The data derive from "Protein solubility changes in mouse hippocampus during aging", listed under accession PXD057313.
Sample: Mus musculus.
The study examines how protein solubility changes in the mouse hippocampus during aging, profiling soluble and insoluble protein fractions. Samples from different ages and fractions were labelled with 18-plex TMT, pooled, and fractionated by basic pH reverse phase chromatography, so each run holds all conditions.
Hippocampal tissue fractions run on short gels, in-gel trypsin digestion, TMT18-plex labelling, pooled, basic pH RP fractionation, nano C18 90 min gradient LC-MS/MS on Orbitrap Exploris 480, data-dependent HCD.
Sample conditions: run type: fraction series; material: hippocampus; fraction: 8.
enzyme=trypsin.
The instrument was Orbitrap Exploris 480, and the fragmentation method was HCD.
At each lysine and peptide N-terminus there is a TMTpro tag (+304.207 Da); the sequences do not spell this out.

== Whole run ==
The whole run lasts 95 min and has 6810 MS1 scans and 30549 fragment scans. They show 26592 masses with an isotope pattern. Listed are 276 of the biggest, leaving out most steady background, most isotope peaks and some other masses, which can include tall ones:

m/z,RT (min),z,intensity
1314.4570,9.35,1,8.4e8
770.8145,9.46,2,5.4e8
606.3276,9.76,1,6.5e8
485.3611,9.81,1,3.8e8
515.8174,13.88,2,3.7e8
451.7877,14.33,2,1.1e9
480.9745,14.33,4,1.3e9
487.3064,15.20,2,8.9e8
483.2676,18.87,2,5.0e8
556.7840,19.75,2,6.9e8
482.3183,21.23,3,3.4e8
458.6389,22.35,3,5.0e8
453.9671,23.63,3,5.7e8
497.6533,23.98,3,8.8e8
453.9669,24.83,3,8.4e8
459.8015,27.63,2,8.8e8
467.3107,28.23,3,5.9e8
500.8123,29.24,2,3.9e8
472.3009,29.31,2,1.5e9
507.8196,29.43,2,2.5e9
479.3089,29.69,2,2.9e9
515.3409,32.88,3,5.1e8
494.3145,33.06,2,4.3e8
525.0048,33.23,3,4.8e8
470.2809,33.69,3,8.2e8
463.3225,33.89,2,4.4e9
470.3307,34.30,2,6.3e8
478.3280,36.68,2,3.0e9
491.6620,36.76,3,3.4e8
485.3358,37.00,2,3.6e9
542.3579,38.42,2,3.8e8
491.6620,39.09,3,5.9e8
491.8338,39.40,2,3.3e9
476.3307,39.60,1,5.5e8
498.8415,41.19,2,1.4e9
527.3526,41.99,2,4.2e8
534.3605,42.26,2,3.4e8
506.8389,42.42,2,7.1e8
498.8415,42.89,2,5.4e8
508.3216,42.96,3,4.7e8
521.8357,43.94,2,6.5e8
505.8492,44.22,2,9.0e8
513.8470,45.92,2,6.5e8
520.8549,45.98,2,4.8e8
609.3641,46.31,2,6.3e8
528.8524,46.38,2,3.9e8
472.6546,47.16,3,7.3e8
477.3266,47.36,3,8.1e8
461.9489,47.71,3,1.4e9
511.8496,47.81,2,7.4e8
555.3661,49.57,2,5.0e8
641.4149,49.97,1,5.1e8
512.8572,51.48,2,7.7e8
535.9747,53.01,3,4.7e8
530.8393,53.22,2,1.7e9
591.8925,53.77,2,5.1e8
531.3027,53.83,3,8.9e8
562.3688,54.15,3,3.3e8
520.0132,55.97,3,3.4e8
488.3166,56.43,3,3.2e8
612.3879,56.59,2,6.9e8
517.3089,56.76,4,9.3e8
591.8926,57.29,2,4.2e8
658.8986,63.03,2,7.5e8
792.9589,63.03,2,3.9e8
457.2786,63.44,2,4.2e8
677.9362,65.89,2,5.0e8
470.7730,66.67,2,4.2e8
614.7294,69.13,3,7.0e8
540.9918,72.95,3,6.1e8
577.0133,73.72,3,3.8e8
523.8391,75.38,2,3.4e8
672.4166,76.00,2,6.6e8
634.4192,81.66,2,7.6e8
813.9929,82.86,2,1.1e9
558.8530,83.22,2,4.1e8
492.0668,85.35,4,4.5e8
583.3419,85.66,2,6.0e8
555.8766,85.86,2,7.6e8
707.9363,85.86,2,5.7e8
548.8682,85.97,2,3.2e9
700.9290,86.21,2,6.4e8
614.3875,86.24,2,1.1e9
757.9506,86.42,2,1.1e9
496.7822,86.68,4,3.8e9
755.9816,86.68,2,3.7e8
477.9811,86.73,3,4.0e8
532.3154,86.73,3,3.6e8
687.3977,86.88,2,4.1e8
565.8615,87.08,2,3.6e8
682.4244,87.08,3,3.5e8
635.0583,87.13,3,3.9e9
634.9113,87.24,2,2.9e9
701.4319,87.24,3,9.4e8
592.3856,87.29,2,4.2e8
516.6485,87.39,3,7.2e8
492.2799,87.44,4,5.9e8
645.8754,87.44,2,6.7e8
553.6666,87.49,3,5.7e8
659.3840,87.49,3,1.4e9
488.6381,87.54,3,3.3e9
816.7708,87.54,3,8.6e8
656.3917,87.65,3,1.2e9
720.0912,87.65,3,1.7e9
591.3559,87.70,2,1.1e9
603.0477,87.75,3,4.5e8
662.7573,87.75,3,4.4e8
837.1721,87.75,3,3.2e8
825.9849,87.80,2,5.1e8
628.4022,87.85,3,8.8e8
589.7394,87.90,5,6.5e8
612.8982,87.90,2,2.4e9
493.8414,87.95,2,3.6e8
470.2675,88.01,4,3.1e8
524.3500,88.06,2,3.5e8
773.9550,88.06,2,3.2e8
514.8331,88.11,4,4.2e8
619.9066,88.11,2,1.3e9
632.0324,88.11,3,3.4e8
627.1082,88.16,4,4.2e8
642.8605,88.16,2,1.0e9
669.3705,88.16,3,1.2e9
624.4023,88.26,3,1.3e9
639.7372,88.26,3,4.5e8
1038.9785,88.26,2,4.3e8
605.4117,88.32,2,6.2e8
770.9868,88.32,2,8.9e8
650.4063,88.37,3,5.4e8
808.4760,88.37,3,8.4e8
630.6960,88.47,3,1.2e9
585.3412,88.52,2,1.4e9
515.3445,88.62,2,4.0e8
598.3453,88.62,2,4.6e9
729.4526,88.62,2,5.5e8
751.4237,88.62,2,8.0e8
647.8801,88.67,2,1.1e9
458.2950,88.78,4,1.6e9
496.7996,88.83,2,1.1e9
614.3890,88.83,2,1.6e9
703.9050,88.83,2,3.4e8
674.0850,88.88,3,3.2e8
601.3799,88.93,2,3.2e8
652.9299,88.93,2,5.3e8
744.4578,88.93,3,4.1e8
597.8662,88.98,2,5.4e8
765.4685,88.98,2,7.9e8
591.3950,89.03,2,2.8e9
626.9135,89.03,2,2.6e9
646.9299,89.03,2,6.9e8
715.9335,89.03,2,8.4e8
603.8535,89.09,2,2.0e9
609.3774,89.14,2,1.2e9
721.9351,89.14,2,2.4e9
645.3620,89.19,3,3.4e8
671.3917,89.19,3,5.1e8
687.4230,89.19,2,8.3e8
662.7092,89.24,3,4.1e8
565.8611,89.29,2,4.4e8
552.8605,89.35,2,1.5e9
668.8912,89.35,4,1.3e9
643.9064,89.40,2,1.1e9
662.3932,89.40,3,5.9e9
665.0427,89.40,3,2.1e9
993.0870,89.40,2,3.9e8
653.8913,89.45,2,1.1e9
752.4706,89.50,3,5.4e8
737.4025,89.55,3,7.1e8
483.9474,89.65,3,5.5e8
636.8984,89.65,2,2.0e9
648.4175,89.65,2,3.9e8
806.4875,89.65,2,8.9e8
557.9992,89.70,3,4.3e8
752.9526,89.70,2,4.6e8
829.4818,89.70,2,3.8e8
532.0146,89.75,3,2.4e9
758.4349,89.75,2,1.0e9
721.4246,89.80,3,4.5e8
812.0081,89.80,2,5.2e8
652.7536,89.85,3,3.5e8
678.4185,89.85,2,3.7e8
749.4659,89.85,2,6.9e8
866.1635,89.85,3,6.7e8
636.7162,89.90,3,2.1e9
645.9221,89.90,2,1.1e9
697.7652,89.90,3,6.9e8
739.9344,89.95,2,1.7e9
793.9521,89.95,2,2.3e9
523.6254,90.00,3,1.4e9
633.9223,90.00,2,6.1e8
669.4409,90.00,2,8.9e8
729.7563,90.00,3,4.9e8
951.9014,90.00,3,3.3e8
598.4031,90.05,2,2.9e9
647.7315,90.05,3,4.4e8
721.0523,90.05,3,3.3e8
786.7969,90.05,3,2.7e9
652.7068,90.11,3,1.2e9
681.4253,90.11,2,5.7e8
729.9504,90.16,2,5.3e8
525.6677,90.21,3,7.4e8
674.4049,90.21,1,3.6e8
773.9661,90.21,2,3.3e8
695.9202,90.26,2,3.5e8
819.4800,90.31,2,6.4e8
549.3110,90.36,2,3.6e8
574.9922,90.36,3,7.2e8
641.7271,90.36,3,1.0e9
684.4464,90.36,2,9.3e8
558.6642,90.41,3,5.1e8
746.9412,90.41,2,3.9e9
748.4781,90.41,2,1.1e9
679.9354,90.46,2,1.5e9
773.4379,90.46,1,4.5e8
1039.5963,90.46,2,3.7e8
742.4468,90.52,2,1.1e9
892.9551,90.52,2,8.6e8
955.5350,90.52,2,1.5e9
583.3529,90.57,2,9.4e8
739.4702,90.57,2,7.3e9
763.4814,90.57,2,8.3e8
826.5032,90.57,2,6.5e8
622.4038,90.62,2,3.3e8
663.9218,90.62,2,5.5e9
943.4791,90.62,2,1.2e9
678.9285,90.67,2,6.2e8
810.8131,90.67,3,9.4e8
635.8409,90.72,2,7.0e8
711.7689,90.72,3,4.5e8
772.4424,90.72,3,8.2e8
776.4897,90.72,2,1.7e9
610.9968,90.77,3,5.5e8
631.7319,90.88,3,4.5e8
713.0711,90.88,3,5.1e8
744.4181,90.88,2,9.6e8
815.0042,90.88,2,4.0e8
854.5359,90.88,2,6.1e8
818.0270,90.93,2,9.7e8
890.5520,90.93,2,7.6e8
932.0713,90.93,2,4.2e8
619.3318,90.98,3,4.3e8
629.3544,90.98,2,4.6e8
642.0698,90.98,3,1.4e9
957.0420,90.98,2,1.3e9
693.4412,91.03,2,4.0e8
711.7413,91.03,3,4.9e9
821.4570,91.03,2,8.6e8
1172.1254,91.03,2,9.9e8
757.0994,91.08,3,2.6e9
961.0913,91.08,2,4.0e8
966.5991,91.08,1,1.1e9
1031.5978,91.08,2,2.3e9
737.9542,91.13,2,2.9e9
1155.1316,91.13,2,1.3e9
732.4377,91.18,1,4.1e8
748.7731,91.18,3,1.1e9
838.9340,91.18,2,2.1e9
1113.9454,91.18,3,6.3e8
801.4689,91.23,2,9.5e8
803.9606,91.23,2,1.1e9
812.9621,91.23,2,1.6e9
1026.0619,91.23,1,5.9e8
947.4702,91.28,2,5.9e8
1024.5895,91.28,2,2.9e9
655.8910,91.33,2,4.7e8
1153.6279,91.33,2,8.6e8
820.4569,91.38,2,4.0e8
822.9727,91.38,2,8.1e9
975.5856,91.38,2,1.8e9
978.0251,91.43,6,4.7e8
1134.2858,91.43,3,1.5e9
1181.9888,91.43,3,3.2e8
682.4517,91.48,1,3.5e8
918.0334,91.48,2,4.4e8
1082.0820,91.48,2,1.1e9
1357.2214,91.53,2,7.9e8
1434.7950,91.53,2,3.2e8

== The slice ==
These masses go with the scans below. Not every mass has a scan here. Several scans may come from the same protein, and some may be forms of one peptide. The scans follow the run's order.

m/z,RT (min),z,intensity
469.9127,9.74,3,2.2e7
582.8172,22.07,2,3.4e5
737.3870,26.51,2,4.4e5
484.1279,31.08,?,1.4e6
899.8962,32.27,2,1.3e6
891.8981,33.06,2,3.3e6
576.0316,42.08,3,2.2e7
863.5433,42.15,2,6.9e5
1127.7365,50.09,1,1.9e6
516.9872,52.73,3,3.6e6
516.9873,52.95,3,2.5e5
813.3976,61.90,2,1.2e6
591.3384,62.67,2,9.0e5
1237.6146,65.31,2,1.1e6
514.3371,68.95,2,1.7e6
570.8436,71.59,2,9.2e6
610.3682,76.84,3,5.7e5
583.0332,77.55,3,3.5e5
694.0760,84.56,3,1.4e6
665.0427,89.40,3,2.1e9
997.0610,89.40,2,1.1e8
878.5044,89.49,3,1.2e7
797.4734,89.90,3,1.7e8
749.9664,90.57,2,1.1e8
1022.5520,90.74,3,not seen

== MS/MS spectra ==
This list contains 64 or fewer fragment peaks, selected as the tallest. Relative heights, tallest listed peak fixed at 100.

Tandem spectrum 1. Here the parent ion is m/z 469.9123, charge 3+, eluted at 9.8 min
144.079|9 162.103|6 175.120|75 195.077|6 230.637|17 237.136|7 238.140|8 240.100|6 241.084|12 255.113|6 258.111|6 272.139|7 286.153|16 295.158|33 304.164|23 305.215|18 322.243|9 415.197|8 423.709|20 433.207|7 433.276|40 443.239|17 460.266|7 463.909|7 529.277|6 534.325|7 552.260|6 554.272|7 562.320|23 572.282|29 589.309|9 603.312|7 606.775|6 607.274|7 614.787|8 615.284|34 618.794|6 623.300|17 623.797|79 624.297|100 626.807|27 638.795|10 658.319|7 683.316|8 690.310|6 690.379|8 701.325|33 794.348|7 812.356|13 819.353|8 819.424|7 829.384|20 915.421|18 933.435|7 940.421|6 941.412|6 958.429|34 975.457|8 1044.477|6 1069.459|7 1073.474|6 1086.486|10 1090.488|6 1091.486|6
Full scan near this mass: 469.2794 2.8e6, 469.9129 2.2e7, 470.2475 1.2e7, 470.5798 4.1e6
Best hit: QEQEERER - confident, 99%
From: Drebrin (Dbn1, Q9QXS6)
Ions assigned: 175.120 = y1, 230.637 = y3²⁺, 240.100 = int(EQ-H2O), 258.111 = int(EQ), 286.153 = y2-H2O, 295.158 = y4²⁺, 304.164 = y2, 305.215 = tag ion, 415.197 = y6-NH3²⁺, 423.709 = y6²⁺, 433.276 = b1, 443.239 = y3-NH3, 460.266 = y3, 463.909 = precursor-H2O³⁺, 534.325 = a2, 562.320 = b2, 572.282 = y4-NH3, 589.309 = y4, 690.379 = b3, 701.325 = y5-NH3, 819.424 = b4, 829.384 = y6-NH3, 958.429 = y7-NH3, 975.457 = y7

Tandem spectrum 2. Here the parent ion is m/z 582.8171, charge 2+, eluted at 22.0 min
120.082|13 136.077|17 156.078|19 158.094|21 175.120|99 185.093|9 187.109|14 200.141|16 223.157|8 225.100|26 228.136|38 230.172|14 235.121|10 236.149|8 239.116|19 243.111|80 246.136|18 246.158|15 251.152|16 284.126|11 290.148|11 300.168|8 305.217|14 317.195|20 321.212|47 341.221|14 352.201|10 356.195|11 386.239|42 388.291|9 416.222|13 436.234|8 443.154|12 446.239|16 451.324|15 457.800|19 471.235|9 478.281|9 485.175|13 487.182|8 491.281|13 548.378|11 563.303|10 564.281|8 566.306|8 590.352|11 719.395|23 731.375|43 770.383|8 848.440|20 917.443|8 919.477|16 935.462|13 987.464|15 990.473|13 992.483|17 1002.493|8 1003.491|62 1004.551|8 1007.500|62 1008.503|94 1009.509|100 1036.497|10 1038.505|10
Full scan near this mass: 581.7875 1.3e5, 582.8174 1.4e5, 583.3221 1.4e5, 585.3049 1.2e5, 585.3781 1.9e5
Best hit: EGVEEAAR - confident, 99%
From: Mitochondrial import inner membrane translocase subunit TIM44 (Timm44, O35857)
Ions assigned: 158.094 = y1-NH3, 175.120 = y1, 246.158 = y2, 300.168 = y3-NH3, 305.217 = tag ion, 317.195 = y3, 446.239 = y4, 491.281 = b2, 590.352 = b3, 719.395 = b4, 731.375 = y7, 848.440 = b5, 919.477 = b6

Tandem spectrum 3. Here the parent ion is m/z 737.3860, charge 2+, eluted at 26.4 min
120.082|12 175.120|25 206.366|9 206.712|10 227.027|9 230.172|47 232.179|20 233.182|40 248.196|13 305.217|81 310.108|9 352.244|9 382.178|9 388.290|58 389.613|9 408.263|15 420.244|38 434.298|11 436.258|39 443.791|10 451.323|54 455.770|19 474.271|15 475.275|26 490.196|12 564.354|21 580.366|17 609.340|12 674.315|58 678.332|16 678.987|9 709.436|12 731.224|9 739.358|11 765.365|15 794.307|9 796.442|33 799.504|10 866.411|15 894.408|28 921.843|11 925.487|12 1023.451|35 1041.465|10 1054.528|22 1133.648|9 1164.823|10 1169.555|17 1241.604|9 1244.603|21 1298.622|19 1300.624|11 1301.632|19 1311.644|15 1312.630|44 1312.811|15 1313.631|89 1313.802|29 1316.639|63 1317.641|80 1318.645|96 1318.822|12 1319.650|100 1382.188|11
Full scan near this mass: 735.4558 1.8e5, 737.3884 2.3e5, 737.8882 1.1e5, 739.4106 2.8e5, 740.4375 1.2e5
Best hit: DEESEEK - confident, 99%
From: Immunoglobulin-binding protein 1 (Igbp1, Q61249)
Ions assigned: 305.217 = tag ion, 420.244 = b1, 434.298 = y1-NH3, 451.323 = y1, 580.366 = y2, 678.332 = b3, 765.365 = b4, 796.442 = y4, 866.411 = a5, 894.408 = b5, 925.487 = y5, 1023.451 = b6, 1054.528 = y6

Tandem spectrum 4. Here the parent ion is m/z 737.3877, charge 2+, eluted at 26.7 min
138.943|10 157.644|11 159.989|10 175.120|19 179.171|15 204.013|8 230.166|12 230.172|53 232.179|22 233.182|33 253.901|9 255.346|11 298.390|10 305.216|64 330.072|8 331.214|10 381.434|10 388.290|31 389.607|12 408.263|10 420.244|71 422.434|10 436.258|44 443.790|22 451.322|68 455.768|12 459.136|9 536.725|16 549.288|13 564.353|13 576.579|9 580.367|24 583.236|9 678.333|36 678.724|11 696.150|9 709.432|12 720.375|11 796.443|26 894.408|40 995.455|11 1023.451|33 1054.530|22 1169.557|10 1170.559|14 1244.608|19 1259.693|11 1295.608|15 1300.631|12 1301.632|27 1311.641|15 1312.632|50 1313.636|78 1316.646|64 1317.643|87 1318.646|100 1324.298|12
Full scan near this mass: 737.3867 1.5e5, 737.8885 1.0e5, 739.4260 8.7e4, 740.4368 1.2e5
The same precursor as scan 3 and at about the same time. Recurring here: scan 3's b1, b3, b5, b6, y1, y2, y4 and y6.
Best hit: DEESEEK - probable, 90%
From: Immunoglobulin-binding protein 1 (Igbp1, Q61249)
Ions assigned: 305.216 = tag ion, 420.244 = b1, 451.322 = y1, 549.288 = b2, 580.367 = y2, 678.333 = b3, 796.443 = y4, 894.408 = b5, 995.455 = a6, 1023.451 = b6, 1054.530 = y6

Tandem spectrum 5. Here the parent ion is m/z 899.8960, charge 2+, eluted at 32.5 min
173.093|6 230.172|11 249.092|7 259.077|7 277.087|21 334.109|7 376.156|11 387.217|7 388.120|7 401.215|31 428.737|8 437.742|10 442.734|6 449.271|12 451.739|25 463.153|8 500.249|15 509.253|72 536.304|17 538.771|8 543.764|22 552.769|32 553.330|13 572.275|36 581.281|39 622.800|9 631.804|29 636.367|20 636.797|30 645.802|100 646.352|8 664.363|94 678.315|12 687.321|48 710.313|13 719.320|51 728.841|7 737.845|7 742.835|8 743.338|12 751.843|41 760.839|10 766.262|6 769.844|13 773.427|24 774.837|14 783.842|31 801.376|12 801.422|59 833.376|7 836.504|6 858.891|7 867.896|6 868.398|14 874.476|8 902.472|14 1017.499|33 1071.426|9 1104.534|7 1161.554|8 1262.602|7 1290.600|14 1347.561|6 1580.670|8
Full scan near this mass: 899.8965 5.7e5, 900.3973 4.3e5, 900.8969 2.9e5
Best hit: GSSQHTDSGEM(ox)EVD - confident, 99%
From: Heat shock 70 kDa protein 4L (Hspa4l, P48722)
Ions assigned: 249.092 = int(EM(ox)-CO), 259.077 = int(EM(ox)-H2O), 277.087 = int(EM(ox)), 334.109 = int(GEM(ox)), 376.156 = int(M(ox)EV), 449.271 = b2, 463.153 = int(GEM(ox)E), 500.249 = b7-H2O²⁺, 509.253 = b7²⁺, 536.304 = b3, 543.764 = b8-H2O²⁺, 552.769 = b8²⁺, 572.275 = b9-H2O²⁺, 581.281 = b9²⁺, 636.367 = a4, 636.797 = b10-H2O²⁺, 645.802 = b10²⁺, 646.352 = b4-H2O, 664.363 = b4, 710.313 = b11-H2O²⁺, 719.320 = b11²⁺, 773.427 = a5, 774.837 = b12-H2O²⁺, 783.842 = b12²⁺, 801.422 = b5, 833.376 = b13²⁺, 867.896 = precursor-CH4SO²⁺, 874.476 = a6, 902.472 = b6, 1017.499 = b7, 1071.426 = y10-CH4SO, 1104.534 = b8, 1161.554 = b9, 1262.602 = a10, 1290.600 = b10

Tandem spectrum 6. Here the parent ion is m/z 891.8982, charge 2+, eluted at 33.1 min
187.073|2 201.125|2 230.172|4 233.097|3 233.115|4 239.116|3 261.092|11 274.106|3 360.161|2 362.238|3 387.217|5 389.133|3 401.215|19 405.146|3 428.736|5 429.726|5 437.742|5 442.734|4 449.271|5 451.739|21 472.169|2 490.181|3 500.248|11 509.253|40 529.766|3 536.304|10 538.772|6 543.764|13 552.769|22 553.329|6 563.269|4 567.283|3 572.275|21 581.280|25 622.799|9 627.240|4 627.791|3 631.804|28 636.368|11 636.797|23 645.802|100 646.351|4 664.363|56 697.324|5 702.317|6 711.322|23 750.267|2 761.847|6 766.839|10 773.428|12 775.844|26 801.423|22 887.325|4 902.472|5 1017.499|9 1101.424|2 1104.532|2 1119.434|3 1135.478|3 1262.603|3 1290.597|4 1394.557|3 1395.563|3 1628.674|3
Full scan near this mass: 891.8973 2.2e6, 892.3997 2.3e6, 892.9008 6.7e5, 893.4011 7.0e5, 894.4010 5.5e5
Against scan 5, the neutral mass is about 16.00 Da lighter. Shared peaks include that scan's b6, b7, b7²⁺, b8, b8²⁺, b9²⁺, b10 and b10²⁺. Shifted by that mass, divided by the ion's charge: that scan's b11²⁺ to 711.322, b12²⁺ to 775.844.
Best hit: GSSQHTDSGEMEVD - confident, 99%
From: Heat shock 70 kDa protein 4L (Hspa4l, P48722)
Ions assigned: 187.073 = int(GE), 233.097 = int(EM-CO), 233.115 = y2, 239.116 = int(HT), 261.092 = int(EM), 274.106 = int(SGE), 360.161 = int(MEV), 362.238 = b1, 389.133 = int(DSGE), 405.146 = int(SGEM), 449.271 = b2, 500.248 = b7-H2O²⁺, 509.253 = b7²⁺, 536.304 = b3, 543.764 = b8-H2O²⁺, 552.769 = b8²⁺, 572.275 = b9-H2O²⁺, 581.280 = b9²⁺, 636.368 = a4, 636.797 = b10-H2O²⁺, 645.802 = b10²⁺, 646.351 = b4-H2O, 664.363 = b4, 702.317 = b11-H2O²⁺, 711.322 = b11²⁺, 766.839 = b12-H2O²⁺, 773.428 = a5, 775.844 = b12²⁺, 801.423 = b5, 902.472 = b6, 1017.499 = b7, 1101.424 = y10-H2O, 1104.532 = b8, 1119.434 = y10, 1262.603 = a10, 1290.597 = b10

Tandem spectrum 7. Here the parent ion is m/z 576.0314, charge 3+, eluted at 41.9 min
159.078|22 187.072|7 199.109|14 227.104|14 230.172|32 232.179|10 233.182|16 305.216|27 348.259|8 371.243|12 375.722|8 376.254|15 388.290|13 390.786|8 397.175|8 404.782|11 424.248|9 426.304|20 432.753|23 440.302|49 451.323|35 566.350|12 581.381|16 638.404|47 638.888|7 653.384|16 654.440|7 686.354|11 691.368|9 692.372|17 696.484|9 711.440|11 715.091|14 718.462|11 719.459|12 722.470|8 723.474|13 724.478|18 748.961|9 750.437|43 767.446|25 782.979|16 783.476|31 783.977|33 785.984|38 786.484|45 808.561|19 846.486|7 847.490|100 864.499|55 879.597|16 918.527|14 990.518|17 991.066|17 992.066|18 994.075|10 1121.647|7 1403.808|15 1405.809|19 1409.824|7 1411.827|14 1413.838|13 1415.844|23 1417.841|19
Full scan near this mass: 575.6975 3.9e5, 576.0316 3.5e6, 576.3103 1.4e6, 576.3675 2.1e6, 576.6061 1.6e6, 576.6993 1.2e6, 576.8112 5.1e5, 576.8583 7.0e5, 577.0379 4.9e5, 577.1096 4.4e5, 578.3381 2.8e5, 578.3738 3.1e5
Best hit: AKAPPSDK - confident, 99%
From: Heat shock 70 kDa protein 4L (Hspa4l, P48722)
Ions assigned: 305.216 = tag ion, 348.259 = a1, 375.722 = y4²⁺, 376.254 = b1, 397.175 = int(PPSD), 404.782 = b2²⁺, 424.248 = y5²⁺, 440.302 = b3²⁺, 451.323 = y1, 566.350 = y2, 653.384 = y3, 750.437 = y4, 808.561 = b2, 847.490 = y5, 879.597 = b3, 918.527 = y6

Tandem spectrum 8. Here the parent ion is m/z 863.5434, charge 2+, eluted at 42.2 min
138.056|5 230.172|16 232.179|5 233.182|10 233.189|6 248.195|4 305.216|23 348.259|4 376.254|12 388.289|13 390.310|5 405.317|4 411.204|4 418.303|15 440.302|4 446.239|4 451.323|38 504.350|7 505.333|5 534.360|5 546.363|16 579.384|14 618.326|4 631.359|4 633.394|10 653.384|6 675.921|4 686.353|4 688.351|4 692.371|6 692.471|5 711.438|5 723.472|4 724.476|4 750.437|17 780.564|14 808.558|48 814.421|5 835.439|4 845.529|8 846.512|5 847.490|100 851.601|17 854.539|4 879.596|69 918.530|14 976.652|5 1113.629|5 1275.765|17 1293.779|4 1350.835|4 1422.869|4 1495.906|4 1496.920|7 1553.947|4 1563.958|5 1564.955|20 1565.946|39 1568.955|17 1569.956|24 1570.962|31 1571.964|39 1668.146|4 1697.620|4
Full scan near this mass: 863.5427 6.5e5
The same neutral mass as scan 7, in a different charge state and at about the same time. Recurring here: that scan's b1, b2, b3, y1, y3, y4, y5 and y6.
Best hit: AKAPPSDK - confident, 99%
From: Heat shock 70 kDa protein 4L (Hspa4l, P48722)
Ions assigned: 305.216 = tag ion, 348.259 = a1, 376.254 = b1, 451.323 = y1, 504.350 = int(KA), 653.384 = y3, 675.921 = y7²⁺, 750.437 = y4, 780.564 = a2, 808.558 = b2, 847.490 = y5, 851.601 = a3, 854.539 = precursor-H2O²⁺, 879.596 = b3, 918.530 = y6, 976.652 = b4, 1275.765 = b7, 1350.835 = y7

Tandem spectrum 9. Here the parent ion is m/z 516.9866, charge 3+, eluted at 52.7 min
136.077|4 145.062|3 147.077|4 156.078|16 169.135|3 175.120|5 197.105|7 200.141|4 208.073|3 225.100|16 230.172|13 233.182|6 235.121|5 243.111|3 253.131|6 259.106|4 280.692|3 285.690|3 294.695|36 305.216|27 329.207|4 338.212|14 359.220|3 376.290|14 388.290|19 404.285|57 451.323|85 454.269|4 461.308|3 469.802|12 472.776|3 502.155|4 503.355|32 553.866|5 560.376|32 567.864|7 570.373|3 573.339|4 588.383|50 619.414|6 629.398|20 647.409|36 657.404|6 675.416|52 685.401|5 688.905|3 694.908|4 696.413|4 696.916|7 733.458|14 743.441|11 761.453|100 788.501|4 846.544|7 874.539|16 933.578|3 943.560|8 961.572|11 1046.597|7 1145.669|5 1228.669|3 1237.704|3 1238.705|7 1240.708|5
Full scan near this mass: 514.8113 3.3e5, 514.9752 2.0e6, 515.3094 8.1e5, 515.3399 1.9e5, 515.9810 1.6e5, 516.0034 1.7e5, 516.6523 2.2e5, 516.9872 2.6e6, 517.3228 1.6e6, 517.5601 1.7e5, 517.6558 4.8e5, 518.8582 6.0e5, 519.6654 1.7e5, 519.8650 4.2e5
Best hit: VVGSNISHK - confident, 99%
From: V-set and transmembrane domain-containing protein 2-like protein (Vstm2l, Q6PDS0)
Ions assigned: 145.062 = int(GS), 197.105 = int(SH-CO), 225.100 = int(SH), 259.106 = int(GSN), 294.695 = y2²⁺, 305.216 = tag ion, 329.207 = y3-H2O²⁺, 338.212 = y3²⁺, 376.290 = a1, 404.285 = b1, 451.323 = y1, 503.355 = b2, 560.376 = b3, 570.373 = y2-H2O, 573.339 = y8²⁺, 588.383 = y2, 619.414 = a4, 629.398 = b4-H2O, 647.409 = b4, 657.404 = y3-H2O, 675.416 = y3, 733.458 = a5, 743.441 = b5-H2O, 761.453 = b5, 788.501 = y4, 846.544 = a6, 874.539 = b6, 933.578 = a7, 943.560 = b7-H2O, 961.572 = b7, 1046.597 = y7, 1145.669 = y8

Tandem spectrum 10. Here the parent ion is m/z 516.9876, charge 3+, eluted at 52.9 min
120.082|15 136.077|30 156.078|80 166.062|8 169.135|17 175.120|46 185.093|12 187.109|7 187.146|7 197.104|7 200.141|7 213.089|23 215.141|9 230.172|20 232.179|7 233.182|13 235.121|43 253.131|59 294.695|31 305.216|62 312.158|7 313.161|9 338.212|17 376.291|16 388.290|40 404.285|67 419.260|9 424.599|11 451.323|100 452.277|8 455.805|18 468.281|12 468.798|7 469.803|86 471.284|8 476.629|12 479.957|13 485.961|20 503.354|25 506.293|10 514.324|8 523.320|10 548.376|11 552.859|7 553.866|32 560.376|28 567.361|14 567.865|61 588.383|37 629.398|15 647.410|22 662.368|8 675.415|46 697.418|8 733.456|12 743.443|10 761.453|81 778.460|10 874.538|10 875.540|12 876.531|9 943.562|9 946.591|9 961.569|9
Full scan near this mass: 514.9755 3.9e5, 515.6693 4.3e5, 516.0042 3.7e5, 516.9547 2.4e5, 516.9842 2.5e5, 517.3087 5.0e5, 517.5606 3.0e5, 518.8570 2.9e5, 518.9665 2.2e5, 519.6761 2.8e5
The same precursor as scan 9 and at about the same time. The peaks in common include that scan's b5, b6, b7, y1, y2, y2²⁺, y3 and y3²⁺.
Best hit: VVGSNISHK - confident, 99%
From: V-set and transmembrane domain-containing protein 2-like protein (Vstm2l, Q6PDS0)
Ions assigned: 294.695 = y2²⁺, 305.216 = tag ion, 338.212 = y3²⁺, 376.291 = a1, 404.285 = b1, 451.323 = y1, 503.354 = b2, 560.376 = b3, 588.383 = y2, 629.398 = b4-H2O, 647.410 = b4, 675.415 = y3, 733.456 = a5, 743.443 = b5-H2O, 761.453 = b5, 874.538 = b6, 943.562 = b7-H2O, 961.569 = b7

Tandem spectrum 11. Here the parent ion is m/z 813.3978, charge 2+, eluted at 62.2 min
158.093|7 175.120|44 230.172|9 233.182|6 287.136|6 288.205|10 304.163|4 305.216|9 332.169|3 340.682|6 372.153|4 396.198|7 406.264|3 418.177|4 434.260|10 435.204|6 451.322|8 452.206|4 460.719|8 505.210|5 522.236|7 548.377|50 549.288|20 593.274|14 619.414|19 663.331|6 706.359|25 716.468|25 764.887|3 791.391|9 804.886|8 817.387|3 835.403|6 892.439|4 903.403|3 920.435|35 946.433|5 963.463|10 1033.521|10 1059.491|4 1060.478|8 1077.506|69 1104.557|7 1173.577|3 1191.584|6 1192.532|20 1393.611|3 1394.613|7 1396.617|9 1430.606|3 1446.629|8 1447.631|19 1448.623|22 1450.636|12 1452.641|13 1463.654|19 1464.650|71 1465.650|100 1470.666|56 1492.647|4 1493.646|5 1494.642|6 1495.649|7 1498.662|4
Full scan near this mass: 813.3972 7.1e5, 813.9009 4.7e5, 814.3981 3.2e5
Best hit: EDNQEIASMER - confident, 99%
From: Intraflagellar transport protein 74 homolog (Ift74, Q8BKE9)
Ions assigned: 158.093 = y1-NH3, 175.120 = y1, 287.136 = y2-NH3, 304.163 = y2, 305.216 = tag ion, 372.153 = int(NQE), 406.264 = a1, 418.177 = y3-NH3, 434.260 = b1, 435.204 = y3, 505.210 = y4-NH3, 522.236 = y4, 549.288 = b2, 593.274 = y5, 663.331 = b3, 706.359 = y6, 791.391 = b4, 804.886 = precursor-NH3²⁺, 817.387 = y7-H2O, 835.403 = y7, 892.439 = a5, 903.403 = b5-NH3, 920.435 = b5, 946.433 = y8-NH3, 963.463 = y8, 1033.521 = b6, 1059.491 = y9-H2O, 1060.478 = y9-NH3, 1077.506 = y9, 1104.557 = b7, 1173.577 = b8-H2O, 1191.584 = b8, 1192.532 = y10

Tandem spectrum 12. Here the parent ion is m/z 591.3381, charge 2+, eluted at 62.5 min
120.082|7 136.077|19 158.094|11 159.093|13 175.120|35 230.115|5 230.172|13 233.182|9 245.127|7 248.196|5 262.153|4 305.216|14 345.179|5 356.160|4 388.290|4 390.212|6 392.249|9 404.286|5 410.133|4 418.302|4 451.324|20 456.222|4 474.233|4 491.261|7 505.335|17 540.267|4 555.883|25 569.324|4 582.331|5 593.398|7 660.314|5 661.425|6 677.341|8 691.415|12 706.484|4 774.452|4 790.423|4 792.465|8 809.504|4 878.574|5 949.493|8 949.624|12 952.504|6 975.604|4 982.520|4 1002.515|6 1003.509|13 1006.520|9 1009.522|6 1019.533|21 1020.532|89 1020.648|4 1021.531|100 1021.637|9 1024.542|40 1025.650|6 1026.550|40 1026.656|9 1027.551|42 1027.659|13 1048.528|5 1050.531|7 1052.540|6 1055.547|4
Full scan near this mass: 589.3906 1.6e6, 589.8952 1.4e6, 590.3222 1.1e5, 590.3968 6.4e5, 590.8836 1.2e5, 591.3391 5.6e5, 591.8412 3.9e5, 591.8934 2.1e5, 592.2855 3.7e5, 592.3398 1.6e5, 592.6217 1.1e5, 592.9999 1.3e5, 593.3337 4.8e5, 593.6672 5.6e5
Best hit: SLWTQSR - confident, 99%
From: LIM domain and actin-binding protein 1 (Lima1, Q9ERG0)
Ions assigned: 158.094 = y1-NH3, 159.093 = imm W, 175.120 = y1, 245.127 = y2-NH3, 262.153 = y2, 305.216 = tag ion, 390.212 = y3, 392.249 = b1, 474.233 = y4-NH3, 491.261 = y4, 505.335 = b2, 582.331 = precursor-H2O²⁺, 660.314 = y5-NH3, 677.341 = y5, 691.415 = b3, 774.452 = b4-H2O, 790.423 = y6, 792.465 = b4

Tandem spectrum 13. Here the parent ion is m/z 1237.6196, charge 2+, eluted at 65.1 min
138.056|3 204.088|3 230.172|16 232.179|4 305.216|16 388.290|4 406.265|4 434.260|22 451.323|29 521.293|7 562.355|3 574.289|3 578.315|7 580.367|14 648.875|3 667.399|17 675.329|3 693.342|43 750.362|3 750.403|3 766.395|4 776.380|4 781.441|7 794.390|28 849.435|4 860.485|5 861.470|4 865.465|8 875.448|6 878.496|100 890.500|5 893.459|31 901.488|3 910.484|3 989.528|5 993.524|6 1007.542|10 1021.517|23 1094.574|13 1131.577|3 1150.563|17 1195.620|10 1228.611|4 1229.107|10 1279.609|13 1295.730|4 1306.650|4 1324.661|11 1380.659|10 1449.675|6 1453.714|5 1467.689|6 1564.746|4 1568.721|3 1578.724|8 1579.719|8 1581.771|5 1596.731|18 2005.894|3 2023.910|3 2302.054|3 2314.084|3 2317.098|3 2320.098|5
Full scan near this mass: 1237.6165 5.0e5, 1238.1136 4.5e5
Best hit: ESGDTVQEETSEPNSEK - confident, 99%
From: p21-activated protein kinase-interacting protein 1 (Pak1ip1, Q9DCE5)
Ions assigned: 305.216 = tag ion, 406.265 = a1, 434.260 = b1, 451.323 = y1, 521.293 = b2, 562.355 = y2-H2O, 578.315 = b3, 580.367 = y2, 667.399 = y3, 675.329 = b4-H2O, 693.342 = b4, 766.395 = a5, 776.380 = b5-H2O, 781.441 = y4, 794.390 = b5, 860.485 = y5-H2O, 861.470 = y5-NH3, 865.465 = a6, 875.448 = b6-H2O, 878.496 = y5, 893.459 = b6, 989.528 = y6-H2O, 993.524 = a7, 1007.542 = y6, 1021.517 = b7, 1094.574 = y7, 1150.563 = b8, 1195.620 = y8, 1228.611 = precursor-H2O²⁺, 1229.107 = precursor-NH3²⁺, 1279.609 = b9, 1306.650 = y9-H2O, 1324.661 = y9, 1380.659 = b10, 1449.675 = b11-H2O, 1453.714 = y10, 1467.689 = b11, 1564.746 = y11-NH3, 1578.724 = b12-H2O, 1579.719 = b12-H2O+i, 1581.771 = y11, 1596.731 = b12, 2005.894 = b16-H2O, 2023.910 = b16

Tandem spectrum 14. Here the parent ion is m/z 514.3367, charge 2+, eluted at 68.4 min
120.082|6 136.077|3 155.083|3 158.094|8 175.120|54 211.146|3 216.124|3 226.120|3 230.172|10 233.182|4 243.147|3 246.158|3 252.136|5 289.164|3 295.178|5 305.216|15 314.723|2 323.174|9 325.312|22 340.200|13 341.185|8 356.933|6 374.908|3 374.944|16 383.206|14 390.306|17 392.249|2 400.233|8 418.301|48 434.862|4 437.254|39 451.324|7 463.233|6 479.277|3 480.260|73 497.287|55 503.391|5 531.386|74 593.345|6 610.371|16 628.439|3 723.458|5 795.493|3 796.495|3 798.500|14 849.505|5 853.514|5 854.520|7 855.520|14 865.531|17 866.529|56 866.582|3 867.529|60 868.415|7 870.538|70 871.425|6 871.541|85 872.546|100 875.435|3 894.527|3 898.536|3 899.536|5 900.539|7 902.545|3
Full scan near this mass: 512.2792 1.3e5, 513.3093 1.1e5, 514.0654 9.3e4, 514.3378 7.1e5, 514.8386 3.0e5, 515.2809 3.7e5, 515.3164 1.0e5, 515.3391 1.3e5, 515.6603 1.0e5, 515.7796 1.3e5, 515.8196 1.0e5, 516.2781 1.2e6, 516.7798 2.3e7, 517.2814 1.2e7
Best hit: LLPPGAR - probable, 90%
From: Catechol O-methyltransferase (Comt, O88587) (or a close relative)
Ions assigned: 158.094 = y1-NH3, 175.120 = y1, 226.120 = int(PGA), 246.158 = y2, 252.136 = int(PPG), 305.216 = tag ion, 323.174 = int(PPGA), 383.206 = y4-NH3, 390.306 = a1, 400.233 = y4, 418.301 = b1, 480.260 = y5-NH3, 497.287 = y5, 503.391 = a2, 531.386 = b2, 593.345 = y6-NH3, 610.371 = y6, 628.439 = b3

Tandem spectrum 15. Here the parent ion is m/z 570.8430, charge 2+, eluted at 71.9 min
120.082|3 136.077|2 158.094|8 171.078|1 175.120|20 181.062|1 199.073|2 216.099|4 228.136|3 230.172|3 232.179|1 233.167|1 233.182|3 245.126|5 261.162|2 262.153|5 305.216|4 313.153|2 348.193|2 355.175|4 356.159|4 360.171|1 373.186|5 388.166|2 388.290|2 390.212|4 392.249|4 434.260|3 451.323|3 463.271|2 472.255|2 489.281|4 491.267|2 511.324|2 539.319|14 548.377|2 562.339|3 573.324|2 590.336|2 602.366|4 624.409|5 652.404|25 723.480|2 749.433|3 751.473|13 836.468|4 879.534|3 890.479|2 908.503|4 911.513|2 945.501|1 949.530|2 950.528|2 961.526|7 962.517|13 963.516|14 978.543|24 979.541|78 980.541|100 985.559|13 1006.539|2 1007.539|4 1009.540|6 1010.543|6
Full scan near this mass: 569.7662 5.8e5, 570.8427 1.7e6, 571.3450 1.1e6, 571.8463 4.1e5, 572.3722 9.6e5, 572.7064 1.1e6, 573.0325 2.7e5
Best hit: SFLVQSR - confident, 99%
From: Serine/arginine repetitive matrix protein 2 (Srrm2, Q8BTI8)
Ions assigned: 120.082 = imm F, 158.094 = y1-NH3, 175.120 = y1, 245.126 = y2-NH3, 262.153 = y2, 305.216 = tag ion, 373.186 = y3-NH3, 390.212 = y3, 392.249 = b1, 472.255 = y4-NH3, 489.281 = y4, 511.324 = a2, 539.319 = b2, 602.366 = y5, 624.409 = a3, 652.404 = b3, 723.480 = a4, 749.433 = y6, 751.473 = b4, 879.534 = b5, 949.530 = b6-NH3, 950.528 = b6-NH3+i

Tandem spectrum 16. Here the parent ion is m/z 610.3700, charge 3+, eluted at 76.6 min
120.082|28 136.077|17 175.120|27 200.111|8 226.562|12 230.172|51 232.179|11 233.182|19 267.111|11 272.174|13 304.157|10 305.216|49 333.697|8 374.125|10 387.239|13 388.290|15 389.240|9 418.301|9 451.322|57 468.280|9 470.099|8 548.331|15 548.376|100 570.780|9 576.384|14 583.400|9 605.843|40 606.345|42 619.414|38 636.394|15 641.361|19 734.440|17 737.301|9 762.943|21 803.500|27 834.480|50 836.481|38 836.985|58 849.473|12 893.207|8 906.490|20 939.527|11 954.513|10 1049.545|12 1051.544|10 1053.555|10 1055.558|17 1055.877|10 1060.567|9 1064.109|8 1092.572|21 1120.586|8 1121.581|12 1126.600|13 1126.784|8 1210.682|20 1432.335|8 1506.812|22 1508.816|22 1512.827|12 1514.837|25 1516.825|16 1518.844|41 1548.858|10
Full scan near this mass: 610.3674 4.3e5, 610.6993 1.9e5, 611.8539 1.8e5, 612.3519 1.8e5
Best hit: KWGDDAPK - confident, 99%
From: Integrator complex subunit 4 (Ints4, Q8CIM8)
Ions assigned: 305.216 = tag ion, 451.322 = y1, 548.331 = b4²⁺, 548.376 = y2, 605.843 = b5²⁺, 606.345 = b5²⁺+i, 619.414 = y3, 641.361 = b6²⁺, 734.440 = y4, 849.473 = y5, 906.490 = y6, 1092.572 = y7, 1210.682 = b5

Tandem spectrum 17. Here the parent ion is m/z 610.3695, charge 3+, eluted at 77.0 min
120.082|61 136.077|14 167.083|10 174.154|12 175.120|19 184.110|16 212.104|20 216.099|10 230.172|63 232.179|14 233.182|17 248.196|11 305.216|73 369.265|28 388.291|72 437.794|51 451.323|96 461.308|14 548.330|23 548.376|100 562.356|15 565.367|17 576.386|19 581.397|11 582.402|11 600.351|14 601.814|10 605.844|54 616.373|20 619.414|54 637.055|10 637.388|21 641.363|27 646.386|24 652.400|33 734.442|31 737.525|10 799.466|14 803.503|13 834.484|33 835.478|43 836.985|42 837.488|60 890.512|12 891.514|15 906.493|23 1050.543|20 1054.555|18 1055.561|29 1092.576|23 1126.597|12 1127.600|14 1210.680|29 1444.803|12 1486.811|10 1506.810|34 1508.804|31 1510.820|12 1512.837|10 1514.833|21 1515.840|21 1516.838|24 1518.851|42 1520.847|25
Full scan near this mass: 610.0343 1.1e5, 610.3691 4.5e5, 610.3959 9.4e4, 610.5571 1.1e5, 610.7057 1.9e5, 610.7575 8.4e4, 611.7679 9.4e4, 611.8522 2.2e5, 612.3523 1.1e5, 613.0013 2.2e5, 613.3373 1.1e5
The same precursor as scan 16 and at about the same time. Recurring here: scan 16's b5²⁺, b6²⁺, y1, y2, y3, y4, y6 and y7.
Best hit: KWGDDAPK - confident, 99%
From: Integrator complex subunit 4 (Ints4, Q8CIM8)
Ions assigned: 305.216 = tag ion, 369.265 = b1²⁺, 451.323 = y1, 548.330 = b4²⁺, 548.376 = y2, 605.844 = b5²⁺, 619.414 = y3, 641.363 = b6²⁺, 734.442 = y4, 737.525 = b1, 906.493 = y6, 1092.576 = y7, 1210.680 = b5

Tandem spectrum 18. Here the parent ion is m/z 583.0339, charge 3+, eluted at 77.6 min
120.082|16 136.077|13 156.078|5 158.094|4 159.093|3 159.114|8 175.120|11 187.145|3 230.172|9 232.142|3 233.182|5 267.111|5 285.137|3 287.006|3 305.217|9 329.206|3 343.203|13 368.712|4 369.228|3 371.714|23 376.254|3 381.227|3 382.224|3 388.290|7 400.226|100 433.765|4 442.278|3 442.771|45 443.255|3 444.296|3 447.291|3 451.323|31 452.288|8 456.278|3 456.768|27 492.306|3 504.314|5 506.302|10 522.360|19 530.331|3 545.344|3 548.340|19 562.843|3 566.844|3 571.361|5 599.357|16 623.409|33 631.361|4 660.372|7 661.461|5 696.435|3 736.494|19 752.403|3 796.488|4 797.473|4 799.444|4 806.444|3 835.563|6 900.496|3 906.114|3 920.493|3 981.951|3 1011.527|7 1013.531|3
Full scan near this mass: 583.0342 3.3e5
Best hit: AATHGGIVITAK - confident, 99%
From: Transport and Golgi organization protein 6 homolog (Tango6, Q8C3S2)
Ions assigned: 305.217 = tag ion, 343.203 = b4²⁺, 371.714 = b5²⁺, 376.254 = b1, 400.226 = b6²⁺, 447.291 = b2, 451.323 = y1, 456.768 = b7²⁺, 506.302 = b8²⁺, 522.360 = y2, 530.331 = b3-H2O, 548.340 = b3, 562.843 = b9²⁺, 623.409 = y3, 736.494 = y4, 799.444 = b6, 835.563 = y5

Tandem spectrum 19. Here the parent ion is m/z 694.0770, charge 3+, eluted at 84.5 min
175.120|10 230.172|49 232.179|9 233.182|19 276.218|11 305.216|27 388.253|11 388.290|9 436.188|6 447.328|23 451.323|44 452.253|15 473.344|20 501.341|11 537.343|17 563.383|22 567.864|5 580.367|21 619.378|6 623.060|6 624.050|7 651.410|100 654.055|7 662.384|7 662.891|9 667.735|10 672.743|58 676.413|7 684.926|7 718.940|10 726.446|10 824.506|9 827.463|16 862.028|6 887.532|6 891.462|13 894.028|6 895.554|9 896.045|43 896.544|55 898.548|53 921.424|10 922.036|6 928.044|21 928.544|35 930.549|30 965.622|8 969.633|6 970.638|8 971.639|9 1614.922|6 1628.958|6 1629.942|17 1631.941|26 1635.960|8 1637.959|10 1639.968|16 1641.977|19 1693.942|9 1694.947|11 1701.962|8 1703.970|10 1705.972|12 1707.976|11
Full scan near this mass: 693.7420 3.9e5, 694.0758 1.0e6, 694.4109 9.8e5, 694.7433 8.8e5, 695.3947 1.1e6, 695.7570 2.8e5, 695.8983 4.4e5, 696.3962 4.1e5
Best hit: M(ox)IM(ox)QDKLEK - probable, 90%
From: Heat shock 70 kDa protein 4L (Hspa4l, P48722) (or a close relative)
Ions assigned: 305.216 = tag ion, 451.323 = y1, 452.253 = b1, 501.341 = b2-CH4SO, 537.343 = a2, 563.383 = y4²⁺, 580.367 = y2, 672.743 = precursor-CH4SO³⁺, 684.926 = y6²⁺, 891.462 = b5-CH4SO, 1628.958 = y8

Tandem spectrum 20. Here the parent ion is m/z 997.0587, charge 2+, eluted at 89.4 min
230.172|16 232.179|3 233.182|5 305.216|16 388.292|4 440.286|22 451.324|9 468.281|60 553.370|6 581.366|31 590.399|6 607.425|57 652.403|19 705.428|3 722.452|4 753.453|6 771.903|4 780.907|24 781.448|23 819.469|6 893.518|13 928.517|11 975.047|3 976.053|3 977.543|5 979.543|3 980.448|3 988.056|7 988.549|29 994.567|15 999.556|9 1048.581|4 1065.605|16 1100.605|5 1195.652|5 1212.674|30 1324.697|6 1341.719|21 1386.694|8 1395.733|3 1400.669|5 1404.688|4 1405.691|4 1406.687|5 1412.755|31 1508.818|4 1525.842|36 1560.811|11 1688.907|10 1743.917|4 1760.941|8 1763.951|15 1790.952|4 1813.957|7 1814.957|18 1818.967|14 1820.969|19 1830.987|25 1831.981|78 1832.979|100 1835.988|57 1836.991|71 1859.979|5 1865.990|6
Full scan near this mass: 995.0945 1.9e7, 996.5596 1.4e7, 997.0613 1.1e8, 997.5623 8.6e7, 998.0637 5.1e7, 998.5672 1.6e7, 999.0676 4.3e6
Best hit: YLAEFATGNDRK - confident, 99%
From: 14-3-3 protein epsilon (Ywhae, P62259)
Ions assigned: 305.216 = tag ion, 440.286 = a1, 451.324 = y1, 468.281 = b1, 553.370 = a2, 581.366 = b2, 590.399 = y2-NH3, 607.425 = y2, 652.403 = b3, 705.428 = y3-NH3, 722.452 = y3, 753.453 = a4, 771.903 = b11²⁺, 781.448 = b4, 819.469 = y4-NH3, 893.518 = y5, 928.517 = b5, 977.543 = y6-NH3, 988.056 = precursor-H2O²⁺, 988.549 = precursor-NH3²⁺, 994.567 = y6, 999.556 = b6, 1048.581 = y7-NH3, 1065.605 = y7, 1100.605 = b7, 1195.652 = y8-NH3, 1212.674 = y8, 1324.697 = y9-NH3, 1341.719 = y9, 1386.694 = b10, 1395.733 = y10-NH3, 1412.755 = y10, 1508.818 = y11-NH3, 1525.842 = y11

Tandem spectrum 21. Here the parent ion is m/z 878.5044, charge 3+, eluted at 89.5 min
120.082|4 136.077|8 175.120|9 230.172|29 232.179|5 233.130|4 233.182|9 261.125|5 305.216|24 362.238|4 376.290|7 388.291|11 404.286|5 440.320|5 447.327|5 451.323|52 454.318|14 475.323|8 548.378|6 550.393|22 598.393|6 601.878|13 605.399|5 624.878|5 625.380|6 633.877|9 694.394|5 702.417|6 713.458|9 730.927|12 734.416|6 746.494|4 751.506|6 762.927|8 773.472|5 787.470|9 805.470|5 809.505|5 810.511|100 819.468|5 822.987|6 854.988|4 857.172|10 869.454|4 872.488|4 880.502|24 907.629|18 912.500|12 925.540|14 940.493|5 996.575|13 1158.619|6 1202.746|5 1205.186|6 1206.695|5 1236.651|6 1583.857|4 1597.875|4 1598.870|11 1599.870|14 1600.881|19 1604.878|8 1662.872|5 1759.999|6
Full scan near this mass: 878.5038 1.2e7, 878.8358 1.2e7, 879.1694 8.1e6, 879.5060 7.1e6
Best hit: GLKPM(ox)DSNGLADPYVK - confident, 99%
From: Rabphilin-3A (Rph3a, P47708)
Ions assigned: 136.077 = imm Y, 233.130 = int(PY-CO), 261.125 = int(PY), 305.216 = tag ion, 362.238 = b1, 447.327 = a2, 451.323 = y1, 454.318 = b3²⁺, 475.323 = b2, 550.393 = y2, 633.877 = b6²⁺, 713.458 = y3, 734.416 = b8²⁺, 762.927 = b9²⁺, 810.511 = y4, 819.468 = b10²⁺, 854.988 = b11²⁺, 857.172 = precursor-CH4SO³⁺, 907.629 = b3, 912.500 = b12²⁺, 925.540 = y5, 996.575 = y6, 1202.746 = b6-CH4SO, 1662.872 = y13-CH4SO, 1759.999 = b12-CH4SO

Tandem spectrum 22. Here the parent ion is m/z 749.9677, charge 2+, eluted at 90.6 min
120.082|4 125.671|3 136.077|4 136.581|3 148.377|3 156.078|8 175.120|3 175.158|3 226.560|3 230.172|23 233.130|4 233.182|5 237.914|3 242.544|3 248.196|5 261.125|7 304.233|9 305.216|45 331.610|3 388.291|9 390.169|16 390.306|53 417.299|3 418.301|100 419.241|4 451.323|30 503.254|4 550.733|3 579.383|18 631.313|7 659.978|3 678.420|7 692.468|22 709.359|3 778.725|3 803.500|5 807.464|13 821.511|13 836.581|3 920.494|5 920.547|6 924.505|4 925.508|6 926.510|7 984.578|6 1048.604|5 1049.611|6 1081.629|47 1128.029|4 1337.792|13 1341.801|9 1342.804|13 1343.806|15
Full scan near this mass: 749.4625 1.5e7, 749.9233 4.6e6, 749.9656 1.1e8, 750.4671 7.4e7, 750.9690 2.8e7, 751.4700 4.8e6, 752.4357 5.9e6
Best hit: LPYELQK - confident, 99%
From: Heat shock 70 kDa protein 4L (Hspa4l, P48722)
Ions assigned: 136.077 = imm Y, 233.130 = int(PY-CO), 261.125 = int(PY), 305.216 = tag ion, 390.169 = int(PYE), 390.306 = a1, 418.301 = b1, 451.323 = y1, 503.254 = int(PYEL), 579.383 = y2, 631.313 = int(PYELQ), 678.420 = b3, 692.468 = y3, 803.500 = y4-H2O, 807.464 = b4, 821.511 = y4, 920.547 = b5, 984.578 = y5, 1048.604 = b6, 1049.611 = b6+i, 1081.629 = y6

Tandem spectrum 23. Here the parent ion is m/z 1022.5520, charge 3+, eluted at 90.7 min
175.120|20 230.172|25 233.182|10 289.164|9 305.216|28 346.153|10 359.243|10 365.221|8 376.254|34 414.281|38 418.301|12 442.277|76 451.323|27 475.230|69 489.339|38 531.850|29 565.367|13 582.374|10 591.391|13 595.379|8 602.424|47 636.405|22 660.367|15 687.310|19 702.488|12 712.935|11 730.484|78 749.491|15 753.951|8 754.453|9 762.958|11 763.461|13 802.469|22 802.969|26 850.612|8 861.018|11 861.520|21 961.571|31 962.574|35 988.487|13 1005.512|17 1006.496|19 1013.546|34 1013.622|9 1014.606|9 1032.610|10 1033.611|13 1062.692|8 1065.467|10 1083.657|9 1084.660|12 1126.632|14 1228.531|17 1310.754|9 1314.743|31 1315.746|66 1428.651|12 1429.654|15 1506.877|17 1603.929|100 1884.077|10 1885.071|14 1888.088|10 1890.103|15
Best hit: LKPDTPYTITVYSQYPDGEGGR - confident, 99%
From: Collagen alpha-1(XII) chain (Col12a1, Q60847)
Ions assigned: 175.120 = y1, 289.164 = y3, 305.216 = tag ion, 418.301 = b1, 475.230 = y5, 531.850 = b4²⁺, 582.374 = b5²⁺, 687.310 = y7, 753.951 = b8-H2O²⁺, 754.453 = b8-H2O²⁺+i, 762.958 = b8²⁺, 763.461 = b8²⁺+i, 850.612 = b2, 861.018 = b10-H2O²⁺, 861.520 = b10-H2O²⁺+i, 1062.692 = b4, 1065.467 = y10, 1228.531 = y11, 1428.651 = y13, 1429.654 = y13+i

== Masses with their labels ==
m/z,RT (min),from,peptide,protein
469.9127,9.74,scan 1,QEQEERER,Dbn1
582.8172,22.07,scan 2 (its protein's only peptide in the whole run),EGVEEAAR,Timm44 (rests on one peptide)
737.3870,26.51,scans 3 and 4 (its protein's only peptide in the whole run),DEESEEK,Igbp1 (rests on one peptide)
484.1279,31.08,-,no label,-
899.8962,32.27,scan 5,GSSQHTDSGEM(ox)EVD,Hspa4l
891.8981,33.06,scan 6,GSSQHTDSGEMEVD,Hspa4l
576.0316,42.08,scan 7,AKAPPSDK,Hspa4l
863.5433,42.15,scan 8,AKAPPSDK,Hspa4l
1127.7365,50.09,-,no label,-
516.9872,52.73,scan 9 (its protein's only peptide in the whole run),VVGSNISHK,Vstm2l (rests on one peptide)
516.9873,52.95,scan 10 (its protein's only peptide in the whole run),VVGSNISHK,Vstm2l (rests on one peptide)
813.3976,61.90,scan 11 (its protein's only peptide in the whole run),EDNQEIASMER,Ift74 (rests on one peptide)
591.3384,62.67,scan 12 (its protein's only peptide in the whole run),SLWTQSR,Lima1 (rests on one peptide)
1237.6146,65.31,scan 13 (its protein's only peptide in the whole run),ESGDTVQEETSEPNSEK,Pak1ip1 (rests on one peptide)
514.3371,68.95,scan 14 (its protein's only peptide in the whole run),LLPPGAR,Comt (or a close relative) (rests on one peptide)
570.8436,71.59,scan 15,SFLVQSR,Srrm2
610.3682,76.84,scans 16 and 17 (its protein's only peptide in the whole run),KWGDDAPK,Ints4 (rests on one peptide)
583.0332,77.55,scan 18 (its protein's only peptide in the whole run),AATHGGIVITAK,Tango6 (rests on one peptide)
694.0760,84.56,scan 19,M(ox)IM(ox)QDKLEK,Hspa4l (or a close relative)
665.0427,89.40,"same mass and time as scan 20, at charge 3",YLAEFATGNDRK,Ywhae
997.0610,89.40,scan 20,YLAEFATGNDRK,Ywhae
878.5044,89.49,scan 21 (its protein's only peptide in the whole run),GLKPM(ox)DSNGLADPYVK,Rph3a (rests on one peptide)
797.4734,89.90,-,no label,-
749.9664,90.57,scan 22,LPYELQK,Hspa4l
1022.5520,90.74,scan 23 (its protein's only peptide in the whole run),LKPDTPYTITVYSQYPDGEGGR,Col12a1 (rests on one peptide)

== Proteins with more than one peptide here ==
- Scans 5, 6, 7, 8, 19 and 22: 4 peptides of Heat shock 70 kDa protein 4L (Hspa4l, P48722). These scans cover residues 87-93, 557-564, 607-615 and 825-838 of its 838 residues. 1 of the peptides could also come from a close relative.